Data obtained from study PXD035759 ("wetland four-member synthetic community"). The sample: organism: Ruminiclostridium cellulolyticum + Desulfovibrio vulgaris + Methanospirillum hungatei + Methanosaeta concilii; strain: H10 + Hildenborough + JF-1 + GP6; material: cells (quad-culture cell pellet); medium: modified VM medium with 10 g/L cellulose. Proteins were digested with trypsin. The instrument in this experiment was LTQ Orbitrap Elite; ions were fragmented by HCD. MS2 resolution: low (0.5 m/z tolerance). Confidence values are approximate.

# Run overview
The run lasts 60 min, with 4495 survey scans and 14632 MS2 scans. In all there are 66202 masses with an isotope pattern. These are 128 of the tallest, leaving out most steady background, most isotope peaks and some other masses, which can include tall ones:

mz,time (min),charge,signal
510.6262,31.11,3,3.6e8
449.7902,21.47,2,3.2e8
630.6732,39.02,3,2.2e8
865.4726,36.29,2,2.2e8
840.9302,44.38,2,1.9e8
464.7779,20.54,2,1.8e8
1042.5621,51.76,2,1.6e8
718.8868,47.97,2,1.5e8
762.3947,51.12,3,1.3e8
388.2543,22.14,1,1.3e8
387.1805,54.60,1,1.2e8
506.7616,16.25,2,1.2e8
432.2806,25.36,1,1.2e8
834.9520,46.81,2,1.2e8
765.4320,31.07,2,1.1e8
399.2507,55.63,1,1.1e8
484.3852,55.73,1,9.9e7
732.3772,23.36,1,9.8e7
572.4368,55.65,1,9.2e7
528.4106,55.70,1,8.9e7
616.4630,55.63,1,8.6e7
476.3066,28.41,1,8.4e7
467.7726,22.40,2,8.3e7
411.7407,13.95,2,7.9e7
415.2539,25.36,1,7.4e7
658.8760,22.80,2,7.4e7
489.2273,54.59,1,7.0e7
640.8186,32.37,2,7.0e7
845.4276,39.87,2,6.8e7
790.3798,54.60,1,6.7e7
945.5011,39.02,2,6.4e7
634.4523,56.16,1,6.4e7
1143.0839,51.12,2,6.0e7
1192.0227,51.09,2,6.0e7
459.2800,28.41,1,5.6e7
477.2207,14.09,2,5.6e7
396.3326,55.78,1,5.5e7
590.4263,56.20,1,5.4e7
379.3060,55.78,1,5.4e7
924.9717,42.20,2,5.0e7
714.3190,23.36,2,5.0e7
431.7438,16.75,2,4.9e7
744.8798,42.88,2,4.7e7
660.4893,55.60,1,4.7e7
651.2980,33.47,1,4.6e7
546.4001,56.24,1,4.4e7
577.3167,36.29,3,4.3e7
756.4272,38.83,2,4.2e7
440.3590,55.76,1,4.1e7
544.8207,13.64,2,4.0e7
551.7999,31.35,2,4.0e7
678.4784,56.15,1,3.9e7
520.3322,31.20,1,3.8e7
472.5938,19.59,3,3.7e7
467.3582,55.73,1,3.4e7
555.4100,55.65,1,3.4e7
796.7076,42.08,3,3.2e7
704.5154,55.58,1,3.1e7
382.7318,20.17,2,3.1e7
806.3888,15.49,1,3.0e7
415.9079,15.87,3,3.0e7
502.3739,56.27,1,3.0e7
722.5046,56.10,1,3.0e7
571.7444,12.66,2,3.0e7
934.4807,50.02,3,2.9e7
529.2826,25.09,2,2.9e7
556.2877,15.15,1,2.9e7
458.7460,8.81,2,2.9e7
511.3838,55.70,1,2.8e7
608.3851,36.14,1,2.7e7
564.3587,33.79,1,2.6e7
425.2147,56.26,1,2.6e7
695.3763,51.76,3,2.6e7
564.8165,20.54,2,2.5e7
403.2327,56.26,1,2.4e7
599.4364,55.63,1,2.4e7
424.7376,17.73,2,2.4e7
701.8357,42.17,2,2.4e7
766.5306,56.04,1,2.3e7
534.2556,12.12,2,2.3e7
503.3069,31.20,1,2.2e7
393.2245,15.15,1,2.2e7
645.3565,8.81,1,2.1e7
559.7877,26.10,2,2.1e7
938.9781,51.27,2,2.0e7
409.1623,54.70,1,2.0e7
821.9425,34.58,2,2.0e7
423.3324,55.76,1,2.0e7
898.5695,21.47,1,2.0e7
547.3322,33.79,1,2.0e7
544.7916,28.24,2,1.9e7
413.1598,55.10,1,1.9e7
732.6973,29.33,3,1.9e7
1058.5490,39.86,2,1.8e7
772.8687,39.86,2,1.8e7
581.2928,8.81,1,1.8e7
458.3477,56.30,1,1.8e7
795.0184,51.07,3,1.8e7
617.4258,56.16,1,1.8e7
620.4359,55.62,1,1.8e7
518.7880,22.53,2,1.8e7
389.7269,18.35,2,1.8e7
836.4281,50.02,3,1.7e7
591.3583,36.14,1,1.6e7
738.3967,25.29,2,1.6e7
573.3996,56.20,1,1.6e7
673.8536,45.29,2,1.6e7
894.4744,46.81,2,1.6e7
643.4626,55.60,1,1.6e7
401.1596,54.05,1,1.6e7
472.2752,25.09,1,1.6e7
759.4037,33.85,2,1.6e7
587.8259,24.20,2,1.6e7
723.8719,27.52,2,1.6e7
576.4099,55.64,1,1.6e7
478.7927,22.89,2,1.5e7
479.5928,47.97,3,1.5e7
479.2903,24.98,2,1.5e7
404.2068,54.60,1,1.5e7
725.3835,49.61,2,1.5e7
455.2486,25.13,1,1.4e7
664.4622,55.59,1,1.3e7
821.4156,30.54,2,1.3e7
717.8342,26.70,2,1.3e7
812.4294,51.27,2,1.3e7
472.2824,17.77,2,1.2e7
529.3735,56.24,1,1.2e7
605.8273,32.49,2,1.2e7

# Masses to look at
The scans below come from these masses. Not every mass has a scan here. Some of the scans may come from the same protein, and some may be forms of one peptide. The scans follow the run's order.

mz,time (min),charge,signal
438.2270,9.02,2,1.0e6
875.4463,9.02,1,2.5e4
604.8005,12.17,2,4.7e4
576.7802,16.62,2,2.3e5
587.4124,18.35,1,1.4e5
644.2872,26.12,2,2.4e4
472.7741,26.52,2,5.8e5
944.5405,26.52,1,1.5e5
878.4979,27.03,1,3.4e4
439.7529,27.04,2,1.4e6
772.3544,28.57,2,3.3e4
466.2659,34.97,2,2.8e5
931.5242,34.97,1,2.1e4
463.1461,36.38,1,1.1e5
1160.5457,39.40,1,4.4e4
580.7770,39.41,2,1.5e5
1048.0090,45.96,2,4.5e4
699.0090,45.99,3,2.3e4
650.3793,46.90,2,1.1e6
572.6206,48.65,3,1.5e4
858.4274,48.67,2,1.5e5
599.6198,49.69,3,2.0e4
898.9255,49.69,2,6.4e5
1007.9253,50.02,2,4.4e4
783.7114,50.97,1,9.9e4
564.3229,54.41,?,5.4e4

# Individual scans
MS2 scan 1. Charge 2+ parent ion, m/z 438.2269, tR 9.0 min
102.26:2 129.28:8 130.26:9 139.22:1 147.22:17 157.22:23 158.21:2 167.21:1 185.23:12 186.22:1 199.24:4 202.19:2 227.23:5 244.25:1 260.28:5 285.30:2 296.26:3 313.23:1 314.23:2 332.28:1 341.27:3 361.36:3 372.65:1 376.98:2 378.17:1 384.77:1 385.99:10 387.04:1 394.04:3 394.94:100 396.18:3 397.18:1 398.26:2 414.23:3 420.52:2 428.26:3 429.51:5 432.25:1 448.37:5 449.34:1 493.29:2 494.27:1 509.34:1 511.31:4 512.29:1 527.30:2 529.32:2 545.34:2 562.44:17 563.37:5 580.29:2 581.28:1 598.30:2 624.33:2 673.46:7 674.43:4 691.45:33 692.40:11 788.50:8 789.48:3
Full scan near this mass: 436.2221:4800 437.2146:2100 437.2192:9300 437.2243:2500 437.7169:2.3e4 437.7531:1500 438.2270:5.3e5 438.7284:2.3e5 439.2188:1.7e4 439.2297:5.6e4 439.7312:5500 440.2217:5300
Ranked matches: {"SPENSTIK": "near certain"}
Fragment ions: 129.28 y(1)-H2O, 130.26 y(1)-NH3, 147.22 y(1), 157.22 a(2), 185.23 b(2), 260.28 y(2), 296.26 b(3)-H2O, 314.23 b(3), 361.36 y(3), 385.99 y(7)-H2O(2+), 394.94 y(7)(2+), 428.26 b(4), 448.37 y(4), 449.34 y(4) 13C, 545.34 y(5)-NH3, 562.44 y(5), 563.37 y(5) 13C, 598.30 b(6)-H2O, 673.46 y(6)-H2O, 691.45 y(6), 692.40 y(6) 13C, 788.50 y(7), 789.48 y(7) 13C

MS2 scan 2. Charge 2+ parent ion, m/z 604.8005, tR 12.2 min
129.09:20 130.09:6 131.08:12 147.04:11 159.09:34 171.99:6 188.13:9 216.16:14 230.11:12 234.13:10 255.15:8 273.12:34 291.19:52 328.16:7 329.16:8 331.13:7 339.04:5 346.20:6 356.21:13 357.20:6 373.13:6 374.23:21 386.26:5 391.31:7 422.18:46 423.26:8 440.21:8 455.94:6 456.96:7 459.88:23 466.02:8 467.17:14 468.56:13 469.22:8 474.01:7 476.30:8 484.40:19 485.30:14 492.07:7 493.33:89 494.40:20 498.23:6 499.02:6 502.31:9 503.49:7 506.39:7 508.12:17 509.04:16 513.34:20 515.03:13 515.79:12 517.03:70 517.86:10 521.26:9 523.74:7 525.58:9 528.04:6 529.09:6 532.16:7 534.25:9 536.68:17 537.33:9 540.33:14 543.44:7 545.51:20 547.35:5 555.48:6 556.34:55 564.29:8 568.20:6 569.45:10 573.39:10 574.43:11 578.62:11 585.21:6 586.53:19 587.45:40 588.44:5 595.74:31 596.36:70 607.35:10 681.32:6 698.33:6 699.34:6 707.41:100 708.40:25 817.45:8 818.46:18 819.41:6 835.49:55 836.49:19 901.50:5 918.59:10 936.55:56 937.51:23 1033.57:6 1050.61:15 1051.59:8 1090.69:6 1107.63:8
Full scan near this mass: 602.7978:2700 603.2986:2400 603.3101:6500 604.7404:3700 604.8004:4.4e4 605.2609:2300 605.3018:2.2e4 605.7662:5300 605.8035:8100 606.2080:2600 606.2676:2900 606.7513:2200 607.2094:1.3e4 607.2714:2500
Ranked matches: {"TGNTQTIAMGSK": "near certain"}
Fragment ions: 129.09 y(1)-H2O, 131.08 a(2), 147.04 y(1), 159.09 b(2), 216.16 y(2)-H2O, 234.13 y(2), 255.15 b(3)-H2O, 273.12 b(3), 291.19 y(3), 346.20 a(4), 356.21 b(4)-H2O, 374.23 b(4), 422.18 y(4), 423.26 y(4) 13C, 493.33 y(5), 494.40 y(5) 13C, 502.31 b(5), 585.21 b(6)-H2O, 595.74 precursor-H2O(2+), 698.33 b(7)-H2O, 707.41 y(7), 708.40 y(7) 13C, 817.45 y(8)-H2O, 818.46 y(8)-NH3, 819.41 y(8)-NH3 13C, 835.49 y(8), 836.49 y(8) 13C, 901.50 b(9)-NH3, 918.59 b(9) or y(9)-H2O, 936.55 y(9), 937.51 y(9) 13C, 1033.57 y(10)-NH3, 1050.61 y(10), 1051.59 y(10) 13C, 1107.63 y(11)

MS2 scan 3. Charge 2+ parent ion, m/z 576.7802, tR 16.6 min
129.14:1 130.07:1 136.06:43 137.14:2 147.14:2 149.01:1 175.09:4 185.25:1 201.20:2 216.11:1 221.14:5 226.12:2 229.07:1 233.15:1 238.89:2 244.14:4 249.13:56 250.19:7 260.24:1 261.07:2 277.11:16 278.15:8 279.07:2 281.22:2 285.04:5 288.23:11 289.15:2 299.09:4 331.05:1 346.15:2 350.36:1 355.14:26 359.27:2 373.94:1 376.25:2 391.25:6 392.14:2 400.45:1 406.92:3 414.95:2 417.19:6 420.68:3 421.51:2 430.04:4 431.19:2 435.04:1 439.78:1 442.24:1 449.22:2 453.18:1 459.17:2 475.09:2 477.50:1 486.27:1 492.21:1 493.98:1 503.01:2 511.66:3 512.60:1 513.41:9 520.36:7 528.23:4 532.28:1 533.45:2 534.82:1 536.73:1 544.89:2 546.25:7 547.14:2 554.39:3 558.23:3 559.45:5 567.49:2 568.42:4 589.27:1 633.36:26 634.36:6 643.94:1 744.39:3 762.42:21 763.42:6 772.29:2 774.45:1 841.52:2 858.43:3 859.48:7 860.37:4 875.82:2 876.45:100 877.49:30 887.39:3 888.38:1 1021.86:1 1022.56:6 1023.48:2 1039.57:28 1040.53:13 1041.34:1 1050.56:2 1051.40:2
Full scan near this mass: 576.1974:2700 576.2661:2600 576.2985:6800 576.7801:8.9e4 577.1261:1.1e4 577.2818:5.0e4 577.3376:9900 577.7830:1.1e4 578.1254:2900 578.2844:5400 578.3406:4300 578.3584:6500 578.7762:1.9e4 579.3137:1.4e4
Ranked matches: {"IYNESEEIR": "near certain"}
Fragment ions: 136.06 immonium Y, 175.09 y(1), 249.13 a(2), 277.11 b(2), 288.23 y(2), 391.25 b(3), 392.14 b(3) 13C, 417.19 y(3), 528.23 y(4)-H2O, 546.25 y(4), 547.14 y(4) 13C, 633.36 y(5), 634.36 y(5) 13C, 744.39 y(6)-H2O, 762.42 y(6), 763.42 y(6) 13C, 858.43 y(7)-H2O, 859.48 y(7)-NH3, 860.37 y(7)-NH3 13C, 876.45 y(7), 877.49 y(7) 13C, 1022.56 y(8)-NH3, 1023.48 y(8)-NH3 13C, 1039.57 y(8), 1040.53 y(8) 13C

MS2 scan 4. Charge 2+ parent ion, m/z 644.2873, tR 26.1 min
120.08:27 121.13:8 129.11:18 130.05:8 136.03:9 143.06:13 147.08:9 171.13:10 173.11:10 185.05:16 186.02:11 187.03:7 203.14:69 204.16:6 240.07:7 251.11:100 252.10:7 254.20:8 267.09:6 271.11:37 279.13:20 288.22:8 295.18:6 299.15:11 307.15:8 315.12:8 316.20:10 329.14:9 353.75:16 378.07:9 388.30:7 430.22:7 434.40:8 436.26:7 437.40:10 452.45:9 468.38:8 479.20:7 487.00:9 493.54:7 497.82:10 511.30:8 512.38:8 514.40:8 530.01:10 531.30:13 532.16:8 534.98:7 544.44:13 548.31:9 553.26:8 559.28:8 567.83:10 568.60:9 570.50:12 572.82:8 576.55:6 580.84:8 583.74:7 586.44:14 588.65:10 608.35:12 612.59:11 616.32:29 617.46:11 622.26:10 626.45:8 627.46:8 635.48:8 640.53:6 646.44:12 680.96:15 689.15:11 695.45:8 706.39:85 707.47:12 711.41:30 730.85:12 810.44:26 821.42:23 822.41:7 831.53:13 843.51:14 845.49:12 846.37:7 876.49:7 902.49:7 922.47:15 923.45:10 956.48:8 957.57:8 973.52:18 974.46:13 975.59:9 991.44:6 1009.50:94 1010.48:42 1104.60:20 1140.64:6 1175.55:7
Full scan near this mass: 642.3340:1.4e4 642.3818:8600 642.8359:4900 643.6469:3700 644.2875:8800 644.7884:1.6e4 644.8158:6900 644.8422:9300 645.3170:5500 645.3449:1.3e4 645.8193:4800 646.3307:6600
Ranked matches: {"FMSTDGTNWTK": "near certain"}
Fragment ions: 129.11 y(1)-H2O, 147.08 y(1), 251.11 a(2), 279.13 b(2), 353.75 y(6)(2+), 434.40 y(3), 531.30 y(4)-NH3, 548.31 y(4), 635.48 precursor-H2O(2+), 706.39 y(6), 707.47 y(6) 13C, 821.42 y(7), 822.41 y(7) 13C, 922.47 y(8), 923.45 y(8) 13C, 991.44 y(9)-H2O, 1009.50 y(9), 1010.48 y(9) 13C, 1140.64 y(10)

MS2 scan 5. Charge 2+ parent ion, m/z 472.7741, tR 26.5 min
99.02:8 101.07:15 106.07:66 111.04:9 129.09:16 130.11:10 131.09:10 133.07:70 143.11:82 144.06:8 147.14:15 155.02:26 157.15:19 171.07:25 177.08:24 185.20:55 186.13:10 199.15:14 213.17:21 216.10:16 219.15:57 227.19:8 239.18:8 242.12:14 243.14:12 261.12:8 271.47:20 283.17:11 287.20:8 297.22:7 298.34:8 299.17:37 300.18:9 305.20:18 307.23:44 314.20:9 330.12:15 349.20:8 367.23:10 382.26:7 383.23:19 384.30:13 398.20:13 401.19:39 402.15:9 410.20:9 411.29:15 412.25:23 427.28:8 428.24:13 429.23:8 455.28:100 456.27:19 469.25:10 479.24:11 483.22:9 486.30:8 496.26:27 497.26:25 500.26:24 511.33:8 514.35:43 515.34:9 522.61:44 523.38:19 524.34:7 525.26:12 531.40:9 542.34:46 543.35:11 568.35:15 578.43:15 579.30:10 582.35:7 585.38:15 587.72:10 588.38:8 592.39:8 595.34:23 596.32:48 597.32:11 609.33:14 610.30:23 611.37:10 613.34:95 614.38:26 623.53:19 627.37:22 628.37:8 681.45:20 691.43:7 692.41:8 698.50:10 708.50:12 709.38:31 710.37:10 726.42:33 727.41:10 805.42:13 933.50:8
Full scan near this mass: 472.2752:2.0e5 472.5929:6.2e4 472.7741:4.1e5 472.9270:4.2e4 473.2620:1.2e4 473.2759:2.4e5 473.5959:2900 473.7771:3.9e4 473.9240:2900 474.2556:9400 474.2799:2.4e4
Ranked matches: {"IVSQNALIS": "near certain"}
Fragment ions: 106.07 y(1), 185.20 a(2), 213.17 b(2), 219.15 y(2), 300.18 b(3), 314.20 y(3)-H2O, 428.24 b(4), 500.26 y(5)-NH3, 525.26 b(5)-NH3, 542.34 b(5), 543.35 b(5) 13C, 595.34 b(6)-H2O, 596.32 b(6)-NH3, 597.32 b(6)-NH3 13C, 613.34 b(6), 614.38 b(6) 13C, 627.37 y(6)-H2O, 709.38 b(7)-NH3, 710.37 b(7)-NH3 13C, 726.42 b(7), 727.41 b(7) 13C

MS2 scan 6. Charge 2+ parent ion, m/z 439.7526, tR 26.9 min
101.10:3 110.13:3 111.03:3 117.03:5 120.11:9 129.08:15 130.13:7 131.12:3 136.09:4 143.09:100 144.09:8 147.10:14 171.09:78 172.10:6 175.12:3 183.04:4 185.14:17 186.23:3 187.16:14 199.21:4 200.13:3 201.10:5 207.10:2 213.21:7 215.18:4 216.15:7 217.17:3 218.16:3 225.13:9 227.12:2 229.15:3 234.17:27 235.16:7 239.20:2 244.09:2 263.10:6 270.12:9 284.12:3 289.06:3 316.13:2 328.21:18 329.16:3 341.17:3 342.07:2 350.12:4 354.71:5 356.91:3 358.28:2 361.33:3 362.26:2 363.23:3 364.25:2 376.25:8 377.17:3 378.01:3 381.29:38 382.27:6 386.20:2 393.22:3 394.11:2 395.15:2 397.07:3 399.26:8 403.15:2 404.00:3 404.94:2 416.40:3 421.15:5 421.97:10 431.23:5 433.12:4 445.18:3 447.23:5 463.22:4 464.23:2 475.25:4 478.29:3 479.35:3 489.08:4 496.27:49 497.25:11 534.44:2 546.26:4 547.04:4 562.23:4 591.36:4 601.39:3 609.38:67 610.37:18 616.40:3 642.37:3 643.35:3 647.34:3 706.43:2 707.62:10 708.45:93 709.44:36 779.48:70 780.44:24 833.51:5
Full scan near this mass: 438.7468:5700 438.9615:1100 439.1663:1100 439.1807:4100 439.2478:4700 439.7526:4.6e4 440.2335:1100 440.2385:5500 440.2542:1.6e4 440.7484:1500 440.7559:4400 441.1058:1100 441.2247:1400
Ranked matches: {"VAVIDFSK": "near certain"}
Fragment ions: 120.11 immonium F, 129.08 y(1)-H2O, 143.09 a(2), 147.10 y(1), 171.09 b(2), 216.15 y(2)-H2O, 234.17 y(2), 270.12 b(3), 363.23 y(3)-H2O, 381.29 y(3), 382.27 y(3) 13C, 478.29 y(4)-H2O, 496.27 y(4), 497.25 y(4) 13C, 591.36 y(5)-H2O, 609.38 y(5), 610.37 y(5) 13C, 708.45 y(6), 709.44 y(6) 13C, 779.48 y(7), 780.44 y(7) 13C

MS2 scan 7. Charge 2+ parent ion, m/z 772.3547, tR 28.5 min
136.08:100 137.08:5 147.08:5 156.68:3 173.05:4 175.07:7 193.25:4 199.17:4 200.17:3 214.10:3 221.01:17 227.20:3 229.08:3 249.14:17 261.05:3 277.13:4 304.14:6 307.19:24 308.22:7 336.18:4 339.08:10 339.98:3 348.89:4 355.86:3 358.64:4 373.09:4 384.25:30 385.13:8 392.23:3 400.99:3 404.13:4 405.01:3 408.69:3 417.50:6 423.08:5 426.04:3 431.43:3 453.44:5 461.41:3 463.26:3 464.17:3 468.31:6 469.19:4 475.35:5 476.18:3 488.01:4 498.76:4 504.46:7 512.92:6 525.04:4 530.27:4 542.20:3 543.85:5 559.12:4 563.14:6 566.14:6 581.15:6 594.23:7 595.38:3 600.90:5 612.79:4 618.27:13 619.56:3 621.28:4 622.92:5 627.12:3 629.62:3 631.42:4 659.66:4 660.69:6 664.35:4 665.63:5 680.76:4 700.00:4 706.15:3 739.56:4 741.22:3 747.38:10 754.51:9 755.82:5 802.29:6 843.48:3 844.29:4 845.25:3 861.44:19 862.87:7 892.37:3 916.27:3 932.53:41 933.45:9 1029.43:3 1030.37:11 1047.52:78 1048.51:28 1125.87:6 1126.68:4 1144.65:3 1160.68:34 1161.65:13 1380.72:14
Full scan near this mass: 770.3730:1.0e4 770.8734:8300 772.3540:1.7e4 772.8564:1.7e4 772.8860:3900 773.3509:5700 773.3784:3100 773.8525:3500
Ranked matches: {"YGYIDANENSLER": "near certain"}
Fragment ions: 175.07 y(1), 193.25 a(2), 221.01 b(2), 304.14 y(2), 384.25 b(3), 385.13 b(3) 13C, 417.50 y(3), 504.46 y(4), 594.23 b(5)-H2O, 595.38 b(5)-H2O 13C, 618.27 y(5), 747.38 y(6), 843.48 y(7)-H2O, 861.44 y(7), 932.53 y(8), 933.45 y(8) 13C, 1029.43 y(9)-H2O, 1030.37 y(9)-NH3, 1047.52 y(9), 1048.51 y(9) 13C, 1160.68 y(10), 1161.65 y(10) 13C, 1380.72 y(12)

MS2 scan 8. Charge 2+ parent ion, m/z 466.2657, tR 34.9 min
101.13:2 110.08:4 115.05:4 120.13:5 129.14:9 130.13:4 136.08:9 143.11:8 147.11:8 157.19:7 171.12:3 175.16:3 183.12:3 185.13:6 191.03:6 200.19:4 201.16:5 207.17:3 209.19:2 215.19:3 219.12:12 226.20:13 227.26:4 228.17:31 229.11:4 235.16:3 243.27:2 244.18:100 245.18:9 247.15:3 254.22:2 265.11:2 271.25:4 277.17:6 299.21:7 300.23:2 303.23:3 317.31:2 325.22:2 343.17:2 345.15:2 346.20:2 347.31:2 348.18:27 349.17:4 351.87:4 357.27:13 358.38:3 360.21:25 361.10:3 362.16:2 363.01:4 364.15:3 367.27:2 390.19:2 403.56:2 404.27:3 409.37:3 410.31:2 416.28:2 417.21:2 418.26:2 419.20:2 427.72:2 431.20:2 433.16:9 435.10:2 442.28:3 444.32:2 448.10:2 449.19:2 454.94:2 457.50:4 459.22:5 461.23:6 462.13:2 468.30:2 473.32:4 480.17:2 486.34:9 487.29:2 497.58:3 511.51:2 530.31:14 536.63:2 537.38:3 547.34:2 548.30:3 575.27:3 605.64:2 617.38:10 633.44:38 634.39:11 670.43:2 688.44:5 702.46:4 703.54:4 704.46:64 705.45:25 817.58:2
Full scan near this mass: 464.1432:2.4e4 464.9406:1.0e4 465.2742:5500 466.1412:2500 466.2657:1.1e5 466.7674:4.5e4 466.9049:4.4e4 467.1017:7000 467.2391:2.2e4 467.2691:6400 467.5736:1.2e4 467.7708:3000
Ranked matches: {"GGIAFEIPK": "near certain"}
Fragment ions: 115.05 b(2), 120.13 immonium F, 129.14 y(1)-H2O, 147.11 y(1), 200.19 a(3), 226.20 y(2)-H2O, 228.17 b(3), 244.18 y(2), 299.21 b(4), 357.27 y(3), 358.38 y(3) 13C, 468.30 y(4)-H2O, 486.34 y(4), 487.29 y(4) 13C, 575.27 b(6), 633.44 y(5), 634.39 y(5) 13C, 670.43 b(7)-H2O, 688.44 b(7), 704.46 y(6), 705.45 y(6) 13C, 817.58 y(7)

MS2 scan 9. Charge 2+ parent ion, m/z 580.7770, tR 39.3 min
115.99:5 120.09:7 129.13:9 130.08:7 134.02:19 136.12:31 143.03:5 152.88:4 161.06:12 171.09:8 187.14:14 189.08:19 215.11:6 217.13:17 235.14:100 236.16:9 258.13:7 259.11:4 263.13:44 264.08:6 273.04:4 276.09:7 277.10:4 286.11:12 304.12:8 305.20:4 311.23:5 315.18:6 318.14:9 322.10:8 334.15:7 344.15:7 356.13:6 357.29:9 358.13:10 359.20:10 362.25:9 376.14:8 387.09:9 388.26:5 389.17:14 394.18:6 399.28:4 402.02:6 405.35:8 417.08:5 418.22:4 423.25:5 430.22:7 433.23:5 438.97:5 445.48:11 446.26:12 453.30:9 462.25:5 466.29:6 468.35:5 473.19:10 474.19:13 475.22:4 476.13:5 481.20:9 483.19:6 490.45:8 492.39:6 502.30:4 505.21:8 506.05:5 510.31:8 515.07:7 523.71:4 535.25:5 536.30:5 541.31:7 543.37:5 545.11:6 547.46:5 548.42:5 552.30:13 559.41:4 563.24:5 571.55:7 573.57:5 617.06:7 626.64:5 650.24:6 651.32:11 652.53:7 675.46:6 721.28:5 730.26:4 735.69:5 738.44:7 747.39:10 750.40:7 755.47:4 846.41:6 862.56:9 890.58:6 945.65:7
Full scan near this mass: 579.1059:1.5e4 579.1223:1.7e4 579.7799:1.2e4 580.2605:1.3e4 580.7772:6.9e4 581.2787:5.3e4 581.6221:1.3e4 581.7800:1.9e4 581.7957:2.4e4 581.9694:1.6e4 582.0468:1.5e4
Ranked matches: {"VYLGFASTSTD": "near certain"}
Fragment ions: 115.99 y(1)-H2O, 120.09 immonium F, 134.02 y(1), 136.12 immonium Y, 217.13 y(2)-H2O, 235.14 y(2) or a(2), 263.13 b(2), 304.12 y(3)-H2O, 322.10 y(3), 358.13 b(3)-H2O, 376.14 b(3), 423.25 y(4), 433.23 b(4), 510.31 y(5), 552.30 a(5), 651.32 b(6), 738.44 b(7)

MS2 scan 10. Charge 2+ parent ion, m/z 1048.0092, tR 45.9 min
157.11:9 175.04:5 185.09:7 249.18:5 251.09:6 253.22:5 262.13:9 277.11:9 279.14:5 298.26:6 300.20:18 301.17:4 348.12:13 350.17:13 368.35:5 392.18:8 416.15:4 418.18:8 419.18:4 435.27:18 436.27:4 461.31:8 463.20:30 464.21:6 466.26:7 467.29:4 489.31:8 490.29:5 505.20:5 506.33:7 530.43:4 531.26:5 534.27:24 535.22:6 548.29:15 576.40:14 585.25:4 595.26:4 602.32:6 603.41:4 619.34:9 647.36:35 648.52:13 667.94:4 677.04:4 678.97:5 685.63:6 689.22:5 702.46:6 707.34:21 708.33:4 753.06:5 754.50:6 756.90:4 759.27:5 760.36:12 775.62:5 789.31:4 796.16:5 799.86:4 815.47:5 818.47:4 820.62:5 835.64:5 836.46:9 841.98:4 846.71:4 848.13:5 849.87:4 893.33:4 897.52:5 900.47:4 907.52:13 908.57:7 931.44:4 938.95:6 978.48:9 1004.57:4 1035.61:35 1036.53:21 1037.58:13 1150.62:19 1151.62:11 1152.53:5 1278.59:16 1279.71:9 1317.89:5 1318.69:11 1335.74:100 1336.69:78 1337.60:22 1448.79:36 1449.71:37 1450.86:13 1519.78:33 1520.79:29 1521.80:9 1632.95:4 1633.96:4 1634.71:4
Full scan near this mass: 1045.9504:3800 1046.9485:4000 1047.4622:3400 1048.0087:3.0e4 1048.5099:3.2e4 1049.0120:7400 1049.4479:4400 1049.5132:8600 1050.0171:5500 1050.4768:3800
Ranked matches: {"LADYLAIGQDGAAESMNISR": "near certain"}
Fragment ions: 157.11 a(2) or y(1)-H2O, 175.04 y(1), 185.09 b(2), 262.13 y(2), 300.20 b(3), 435.27 a(4), 463.20 b(4), 464.21 b(4) 13C, 489.31 y(4), 548.29 a(5), 576.40 b(5), 602.32 y(5)-H2O, 619.34 a(6), 647.36 b(6), 648.52 b(6) 13C, 707.34 y(6), 708.33 y(6) 13C, 760.36 b(7) or y(15)(2+), 818.47 y(7)-H2O, 836.46 y(7), 907.52 y(8), 908.57 y(8) 13C, 978.48 y(9), 1035.61 y(10), 1036.53 y(10) 13C, 1150.62 y(11), 1151.62 y(11) 13C, 1278.59 y(12), 1279.71 y(12) 13C, 1318.69 y(13)-NH3, 1335.74 y(13), 1336.69 y(13) 13C, 1448.79 y(14), 1449.71 y(14) 13C, 1519.78 y(15), 1520.79 y(15) 13C, 1632.95 y(16), 1633.96 y(16) 13C

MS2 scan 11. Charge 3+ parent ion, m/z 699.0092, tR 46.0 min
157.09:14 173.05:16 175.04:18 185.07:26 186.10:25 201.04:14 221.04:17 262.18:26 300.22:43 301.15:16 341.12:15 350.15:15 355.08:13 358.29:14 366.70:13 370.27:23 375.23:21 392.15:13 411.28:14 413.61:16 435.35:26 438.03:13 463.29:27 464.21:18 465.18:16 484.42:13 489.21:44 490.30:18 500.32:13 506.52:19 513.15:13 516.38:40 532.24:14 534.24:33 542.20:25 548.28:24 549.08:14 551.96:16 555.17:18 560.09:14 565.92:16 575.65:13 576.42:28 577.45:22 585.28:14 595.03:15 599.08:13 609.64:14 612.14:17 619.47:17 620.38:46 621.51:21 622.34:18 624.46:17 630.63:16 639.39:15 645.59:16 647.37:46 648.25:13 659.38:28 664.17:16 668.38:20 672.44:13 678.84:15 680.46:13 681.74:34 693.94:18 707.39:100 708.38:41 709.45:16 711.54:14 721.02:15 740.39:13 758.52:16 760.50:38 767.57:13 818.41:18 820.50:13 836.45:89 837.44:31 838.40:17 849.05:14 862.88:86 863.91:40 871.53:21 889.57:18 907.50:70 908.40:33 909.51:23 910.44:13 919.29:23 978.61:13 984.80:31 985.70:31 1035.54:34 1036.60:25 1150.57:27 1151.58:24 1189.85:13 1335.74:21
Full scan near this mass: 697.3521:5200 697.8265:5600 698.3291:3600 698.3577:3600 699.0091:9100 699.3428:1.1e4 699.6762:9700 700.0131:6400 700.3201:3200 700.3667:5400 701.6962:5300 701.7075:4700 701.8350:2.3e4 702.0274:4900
The same neutral mass as scan 10, at another charge and at about the same time. Shared peaks include scan 10's y(4), y(6), y(7), y(8), y(9), y(10), y(11) and y(13).
Ranked matches: {"LADYLAIGQDGAAESMNISR": "near certain"}
Fragment ions: 175.04 y(1), 262.18 y(2), 300.22 b(3), 358.29 y(3)-NH3, 375.23 y(3), 463.29 b(4), 489.21 y(4), 490.30 y(4) 13C, 576.42 b(5), 595.03 b(12)(2+), 620.38 y(5), 621.51 y(5) 13C, 630.63 b(13)(2+), 647.37 b(6), 648.25 b(6) 13C, 668.38 y(13)(2+), 707.39 y(6), 708.38 y(6) 13C, 760.50 b(7) or y(15)(2+), 818.41 y(7)-H2O, 836.45 y(7), 837.44 y(7) 13C, 907.50 y(8), 908.40 y(8) 13C, 978.61 y(9), 1035.54 y(10), 1036.60 y(10) 13C, 1150.57 y(11), 1151.58 y(11) 13C, 1335.74 y(13)

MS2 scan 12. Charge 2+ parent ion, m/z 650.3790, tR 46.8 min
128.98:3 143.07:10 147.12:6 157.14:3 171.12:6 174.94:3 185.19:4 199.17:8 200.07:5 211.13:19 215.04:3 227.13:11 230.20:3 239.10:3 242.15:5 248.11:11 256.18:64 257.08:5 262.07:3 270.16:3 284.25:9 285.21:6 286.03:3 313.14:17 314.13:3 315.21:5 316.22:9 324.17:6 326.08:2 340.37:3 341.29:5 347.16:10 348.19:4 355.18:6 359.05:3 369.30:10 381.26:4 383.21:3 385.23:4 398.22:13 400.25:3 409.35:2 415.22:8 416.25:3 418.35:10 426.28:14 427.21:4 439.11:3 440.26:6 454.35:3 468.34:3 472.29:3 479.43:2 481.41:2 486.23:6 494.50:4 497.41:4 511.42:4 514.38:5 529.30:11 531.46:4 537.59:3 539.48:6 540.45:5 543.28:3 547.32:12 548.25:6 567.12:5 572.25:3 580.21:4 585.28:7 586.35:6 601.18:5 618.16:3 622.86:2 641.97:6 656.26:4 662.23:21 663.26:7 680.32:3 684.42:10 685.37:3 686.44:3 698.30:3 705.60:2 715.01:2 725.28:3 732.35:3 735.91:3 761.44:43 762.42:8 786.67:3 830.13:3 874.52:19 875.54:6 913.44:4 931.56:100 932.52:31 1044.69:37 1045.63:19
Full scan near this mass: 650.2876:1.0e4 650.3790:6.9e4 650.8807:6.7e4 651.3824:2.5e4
Ranked matches: {"AAILGLVDEAVTK": "near certain"}
Fragment ions: 143.07 b(2), 147.12 y(1), 230.20 y(2)-H2O, 248.11 y(2), 256.18 b(3), 341.29 a(4), 347.16 y(3), 369.30 b(4), 398.22 a(5), 400.25 y(4)-H2O, 418.35 y(4), 426.28 b(5), 427.21 b(5) 13C, 529.30 y(5)-H2O, 539.48 b(6), 547.32 y(5), 662.23 y(6), 663.26 y(6) 13C, 761.44 y(7), 762.42 y(7) 13C, 874.52 y(8), 875.54 y(8) 13C, 931.56 y(9), 932.52 y(9) 13C, 1044.69 y(10), 1045.63 y(10) 13C

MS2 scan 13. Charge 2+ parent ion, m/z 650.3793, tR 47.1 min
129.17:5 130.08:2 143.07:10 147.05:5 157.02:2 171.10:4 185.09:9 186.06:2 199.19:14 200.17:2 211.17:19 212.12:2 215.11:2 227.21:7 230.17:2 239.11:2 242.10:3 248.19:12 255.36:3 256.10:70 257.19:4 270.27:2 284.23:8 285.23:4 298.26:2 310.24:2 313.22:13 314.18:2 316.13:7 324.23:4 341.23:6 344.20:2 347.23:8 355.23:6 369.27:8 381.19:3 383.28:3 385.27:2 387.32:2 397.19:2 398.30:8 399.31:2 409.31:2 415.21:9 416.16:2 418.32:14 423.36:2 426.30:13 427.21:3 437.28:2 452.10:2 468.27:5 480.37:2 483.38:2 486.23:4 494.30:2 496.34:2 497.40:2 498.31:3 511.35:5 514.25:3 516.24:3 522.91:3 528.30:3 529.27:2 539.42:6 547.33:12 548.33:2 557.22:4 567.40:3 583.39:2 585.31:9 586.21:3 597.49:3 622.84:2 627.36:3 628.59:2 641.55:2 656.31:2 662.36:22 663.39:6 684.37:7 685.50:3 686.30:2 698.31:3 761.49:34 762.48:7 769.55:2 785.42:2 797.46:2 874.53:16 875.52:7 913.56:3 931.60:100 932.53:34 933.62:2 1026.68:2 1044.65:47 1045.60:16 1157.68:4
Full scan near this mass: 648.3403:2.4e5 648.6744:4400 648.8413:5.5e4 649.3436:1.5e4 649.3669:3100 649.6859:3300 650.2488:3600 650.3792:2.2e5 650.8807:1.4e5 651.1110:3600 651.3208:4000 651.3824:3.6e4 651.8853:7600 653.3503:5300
The same precursor as scan 12 and at about the same time. Recurring here: scan 12's y(3), y(4), y(5), y(6), y(7), y(8), y(9) and y(10).
Ranked matches: {"AAILGLVDEAVTK": "near certain"}
Fragment ions: 129.17 y(1)-H2O, 143.07 b(2), 147.05 y(1), 230.17 y(2)-H2O, 248.19 y(2), 256.10 b(3), 341.23 a(4), 347.23 y(3), 369.27 b(4), 398.30 a(5), 418.32 y(4), 426.30 b(5), 427.21 b(5) 13C, 511.35 a(6), 539.42 b(6), 547.33 y(5), 548.33 y(5) 13C, 662.36 y(6), 663.39 y(6) 13C, 761.49 y(7), 762.48 y(7) 13C, 874.53 y(8), 875.52 y(8) 13C, 913.56 y(9)-H2O, 931.60 y(9), 932.53 y(9) 13C, 1044.65 y(10), 1045.60 y(10) 13C, 1157.68 y(11)

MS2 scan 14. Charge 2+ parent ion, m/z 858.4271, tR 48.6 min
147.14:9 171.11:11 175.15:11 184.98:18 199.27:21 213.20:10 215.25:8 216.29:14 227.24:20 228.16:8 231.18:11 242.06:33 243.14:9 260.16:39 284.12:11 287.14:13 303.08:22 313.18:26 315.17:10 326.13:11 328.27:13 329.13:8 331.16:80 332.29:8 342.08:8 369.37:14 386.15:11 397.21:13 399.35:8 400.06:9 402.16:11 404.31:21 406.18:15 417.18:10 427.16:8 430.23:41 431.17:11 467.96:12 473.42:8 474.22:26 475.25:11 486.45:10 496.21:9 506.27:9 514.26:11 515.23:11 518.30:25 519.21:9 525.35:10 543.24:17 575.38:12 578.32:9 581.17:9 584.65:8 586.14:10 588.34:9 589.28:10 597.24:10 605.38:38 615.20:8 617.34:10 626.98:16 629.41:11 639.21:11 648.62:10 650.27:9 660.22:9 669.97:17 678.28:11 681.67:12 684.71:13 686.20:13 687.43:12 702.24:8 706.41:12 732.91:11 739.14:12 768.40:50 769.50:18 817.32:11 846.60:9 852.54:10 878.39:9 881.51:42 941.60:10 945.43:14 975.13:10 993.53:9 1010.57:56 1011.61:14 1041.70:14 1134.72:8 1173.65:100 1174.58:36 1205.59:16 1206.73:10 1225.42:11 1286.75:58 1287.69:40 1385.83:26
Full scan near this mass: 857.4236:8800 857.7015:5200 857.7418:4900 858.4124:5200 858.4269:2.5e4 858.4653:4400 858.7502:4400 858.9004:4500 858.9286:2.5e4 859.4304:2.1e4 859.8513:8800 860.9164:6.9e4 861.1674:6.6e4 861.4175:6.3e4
Ranked matches: {"DSGAVLYEIYSNGSLK": "near certain"}
Fragment ions: 147.14 y(1), 175.15 a(2), 242.06 b(3)-H2O, 260.16 b(3) or y(2), 303.08 a(4), 313.18 b(4)-H2O, 331.16 b(4), 402.16 a(5), 404.31 y(4), 430.23 b(5), 431.17 b(5) 13C, 515.23 a(6), 518.30 y(5), 519.21 y(5) 13C, 525.35 b(6)-H2O, 543.24 b(6), 588.34 y(6)-NH3, 605.38 y(6), 706.41 b(7), 768.40 y(7), 769.50 y(7) 13C, 817.32 b(8)-H2O, 881.51 y(8), 993.53 y(9)-NH3, 1010.57 y(9), 1011.61 y(9) 13C, 1173.65 y(10), 1174.58 y(10) 13C, 1286.75 y(11), 1287.69 y(11) 13C, 1385.83 y(12)

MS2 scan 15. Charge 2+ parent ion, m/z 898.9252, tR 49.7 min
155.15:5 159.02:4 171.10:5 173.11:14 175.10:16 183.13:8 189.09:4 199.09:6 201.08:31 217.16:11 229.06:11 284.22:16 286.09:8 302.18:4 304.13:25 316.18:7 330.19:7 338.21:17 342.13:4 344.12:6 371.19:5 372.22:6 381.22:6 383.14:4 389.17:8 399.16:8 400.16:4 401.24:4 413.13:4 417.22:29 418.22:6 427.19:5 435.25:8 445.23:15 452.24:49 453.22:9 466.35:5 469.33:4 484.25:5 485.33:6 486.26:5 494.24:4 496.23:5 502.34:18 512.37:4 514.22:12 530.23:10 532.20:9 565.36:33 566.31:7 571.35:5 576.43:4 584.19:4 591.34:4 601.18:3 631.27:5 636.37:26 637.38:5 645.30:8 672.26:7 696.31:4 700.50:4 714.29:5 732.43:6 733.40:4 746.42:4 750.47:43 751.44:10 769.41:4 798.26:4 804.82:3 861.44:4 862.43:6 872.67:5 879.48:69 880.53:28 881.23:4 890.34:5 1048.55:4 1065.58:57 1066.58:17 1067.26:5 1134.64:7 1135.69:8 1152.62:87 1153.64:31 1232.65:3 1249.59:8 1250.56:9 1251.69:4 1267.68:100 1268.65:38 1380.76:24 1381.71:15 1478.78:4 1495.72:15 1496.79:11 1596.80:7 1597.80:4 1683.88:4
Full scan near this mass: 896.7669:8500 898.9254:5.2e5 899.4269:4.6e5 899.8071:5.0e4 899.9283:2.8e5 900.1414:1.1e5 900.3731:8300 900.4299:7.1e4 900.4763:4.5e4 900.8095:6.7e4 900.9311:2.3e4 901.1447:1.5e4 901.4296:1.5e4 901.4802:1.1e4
Ranked matches: {"LSTDLDSWENAINYR": "near certain"}
Fragment ions: 159.02 immonium W, 173.11 a(2), 175.10 y(1), 183.13 b(2)-H2O, 201.08 b(2), 284.22 b(3)-H2O, 302.18 b(3), 338.21 y(2), 389.17 a(4), 399.16 b(4)-H2O, 417.22 b(4), 418.22 b(4) 13C, 435.25 y(3)-NH3, 452.24 y(3), 453.22 y(3) 13C, 502.34 a(5), 512.37 b(5)-H2O, 530.23 b(5), 565.36 y(4), 566.31 y(4) 13C, 636.37 y(5), 637.38 y(5) 13C, 645.30 b(6), 714.29 b(7)-H2O, 750.47 y(6), 751.44 y(6) 13C, 861.44 y(7)-H2O, 862.43 y(7)-NH3, 879.48 y(7), 880.53 y(7) 13C, 1048.55 y(8)-NH3, 1065.58 y(8), 1066.58 y(8) 13C, 1134.64 y(9)-H2O, 1152.62 y(9), 1153.64 y(9) 13C, 1232.65 b(11), 1249.59 y(10)-H2O, 1250.56 y(10)-NH3, 1251.69 y(10)-NH3 13C, 1267.68 y(10), 1268.65 y(10) 13C, 1380.76 y(11), 1381.71 y(11) 13C, 1478.78 y(12)-NH3, 1495.72 y(12), 1496.79 y(12) 13C, 1596.80 y(13), 1597.80 y(13) 13C, 1683.88 y(14)

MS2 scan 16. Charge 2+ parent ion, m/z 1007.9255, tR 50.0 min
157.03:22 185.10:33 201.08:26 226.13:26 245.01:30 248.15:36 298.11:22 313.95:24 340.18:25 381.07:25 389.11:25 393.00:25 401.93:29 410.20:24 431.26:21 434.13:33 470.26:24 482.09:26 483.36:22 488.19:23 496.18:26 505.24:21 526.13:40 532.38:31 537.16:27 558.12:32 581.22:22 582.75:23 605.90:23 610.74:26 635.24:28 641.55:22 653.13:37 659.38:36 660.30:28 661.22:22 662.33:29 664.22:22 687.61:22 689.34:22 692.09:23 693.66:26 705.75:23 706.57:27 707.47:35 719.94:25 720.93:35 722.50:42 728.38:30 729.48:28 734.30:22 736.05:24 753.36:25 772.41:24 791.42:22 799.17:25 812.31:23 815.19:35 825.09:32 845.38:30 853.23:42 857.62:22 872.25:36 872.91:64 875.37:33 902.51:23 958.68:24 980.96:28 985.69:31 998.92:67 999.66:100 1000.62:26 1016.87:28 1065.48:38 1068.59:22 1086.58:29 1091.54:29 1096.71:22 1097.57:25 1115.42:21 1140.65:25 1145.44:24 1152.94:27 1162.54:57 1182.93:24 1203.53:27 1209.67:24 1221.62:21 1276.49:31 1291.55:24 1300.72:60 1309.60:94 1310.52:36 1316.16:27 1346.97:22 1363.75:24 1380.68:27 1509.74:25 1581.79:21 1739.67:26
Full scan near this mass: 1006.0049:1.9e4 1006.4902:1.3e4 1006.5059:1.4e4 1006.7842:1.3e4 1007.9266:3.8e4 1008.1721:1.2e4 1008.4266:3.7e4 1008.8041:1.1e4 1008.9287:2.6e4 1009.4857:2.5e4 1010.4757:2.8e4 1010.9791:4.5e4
Ranked matches: no peptide assigned

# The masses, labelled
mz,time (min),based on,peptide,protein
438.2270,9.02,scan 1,SPENSTIK,cellulase (B8I606)
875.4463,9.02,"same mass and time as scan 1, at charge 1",SPENSTIK,cellulase (B8I606)
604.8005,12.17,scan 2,TGNTQTIAMGSK,cellulase (B8I606)
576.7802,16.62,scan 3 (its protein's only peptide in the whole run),IYNESEEIR,Uncharacterized protein (B8HZS3) (rests on one peptide)
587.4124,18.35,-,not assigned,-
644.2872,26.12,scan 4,FMSTDGTNWTK,cellulase (B8I606)
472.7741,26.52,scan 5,IVSQNALIS,cellulase (B8I606)
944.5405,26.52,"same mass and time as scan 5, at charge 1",IVSQNALIS,cellulase (B8I606)
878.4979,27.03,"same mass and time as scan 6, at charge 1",VAVIDFSK,GerMN domain-containing protein (B8I1A7)
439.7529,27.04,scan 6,VAVIDFSK,GerMN domain-containing protein (B8I1A7)
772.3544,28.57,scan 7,YGYIDANENSLER,cellulase (B8I606)
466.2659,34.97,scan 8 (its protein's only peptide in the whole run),GGIAFEIPK,DUF4352 domain-containing protein (B8I536) (rests on one peptide)
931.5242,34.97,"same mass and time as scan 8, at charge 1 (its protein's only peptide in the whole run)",GGIAFEIPK,DUF4352 domain-containing protein (B8I536) (rests on one peptide)
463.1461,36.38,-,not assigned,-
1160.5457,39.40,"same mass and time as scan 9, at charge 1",VYLGFASTSTD,cellulase (B8I606)
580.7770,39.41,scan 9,VYLGFASTSTD,cellulase (B8I606)
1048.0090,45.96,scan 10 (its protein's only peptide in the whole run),LADYLAIGQDGAAESMNISR,Ccel_0627 (rests on one peptide)
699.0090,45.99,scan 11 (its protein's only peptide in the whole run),LADYLAIGQDGAAESMNISR,Ccel_0627 (rests on one peptide)
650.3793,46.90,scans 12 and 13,AAILGLVDEAVTK,GerMN domain-containing protein (B8I1A7)
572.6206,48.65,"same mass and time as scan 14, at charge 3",DSGAVLYEIYSNGSLK,cellulase (B8I606)
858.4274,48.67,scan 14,DSGAVLYEIYSNGSLK,cellulase (B8I606)
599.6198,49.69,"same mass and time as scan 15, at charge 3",LSTDLDSWENAINYR,cellulase (B8I606)
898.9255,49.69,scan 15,LSTDLDSWENAINYR,cellulase (B8I606)
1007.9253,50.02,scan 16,not assigned,-
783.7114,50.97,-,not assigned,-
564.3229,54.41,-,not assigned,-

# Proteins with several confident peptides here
- Scans 1, 2, 4, 5, 7, 9, 14 and 15: 8 peptides of cellulase (Ccel_2442, B8I606). These scans cover residues 172-205, 253-268, 301-317, 491-505 and 509-521 of its 870 residues.
- Scans 6, 12 and 13: 2 peptides of GerMN domain-containing protein (Ccel_1351, B8I1A7). These scans cover residues 140-152 and 179-186 of its 397 residues.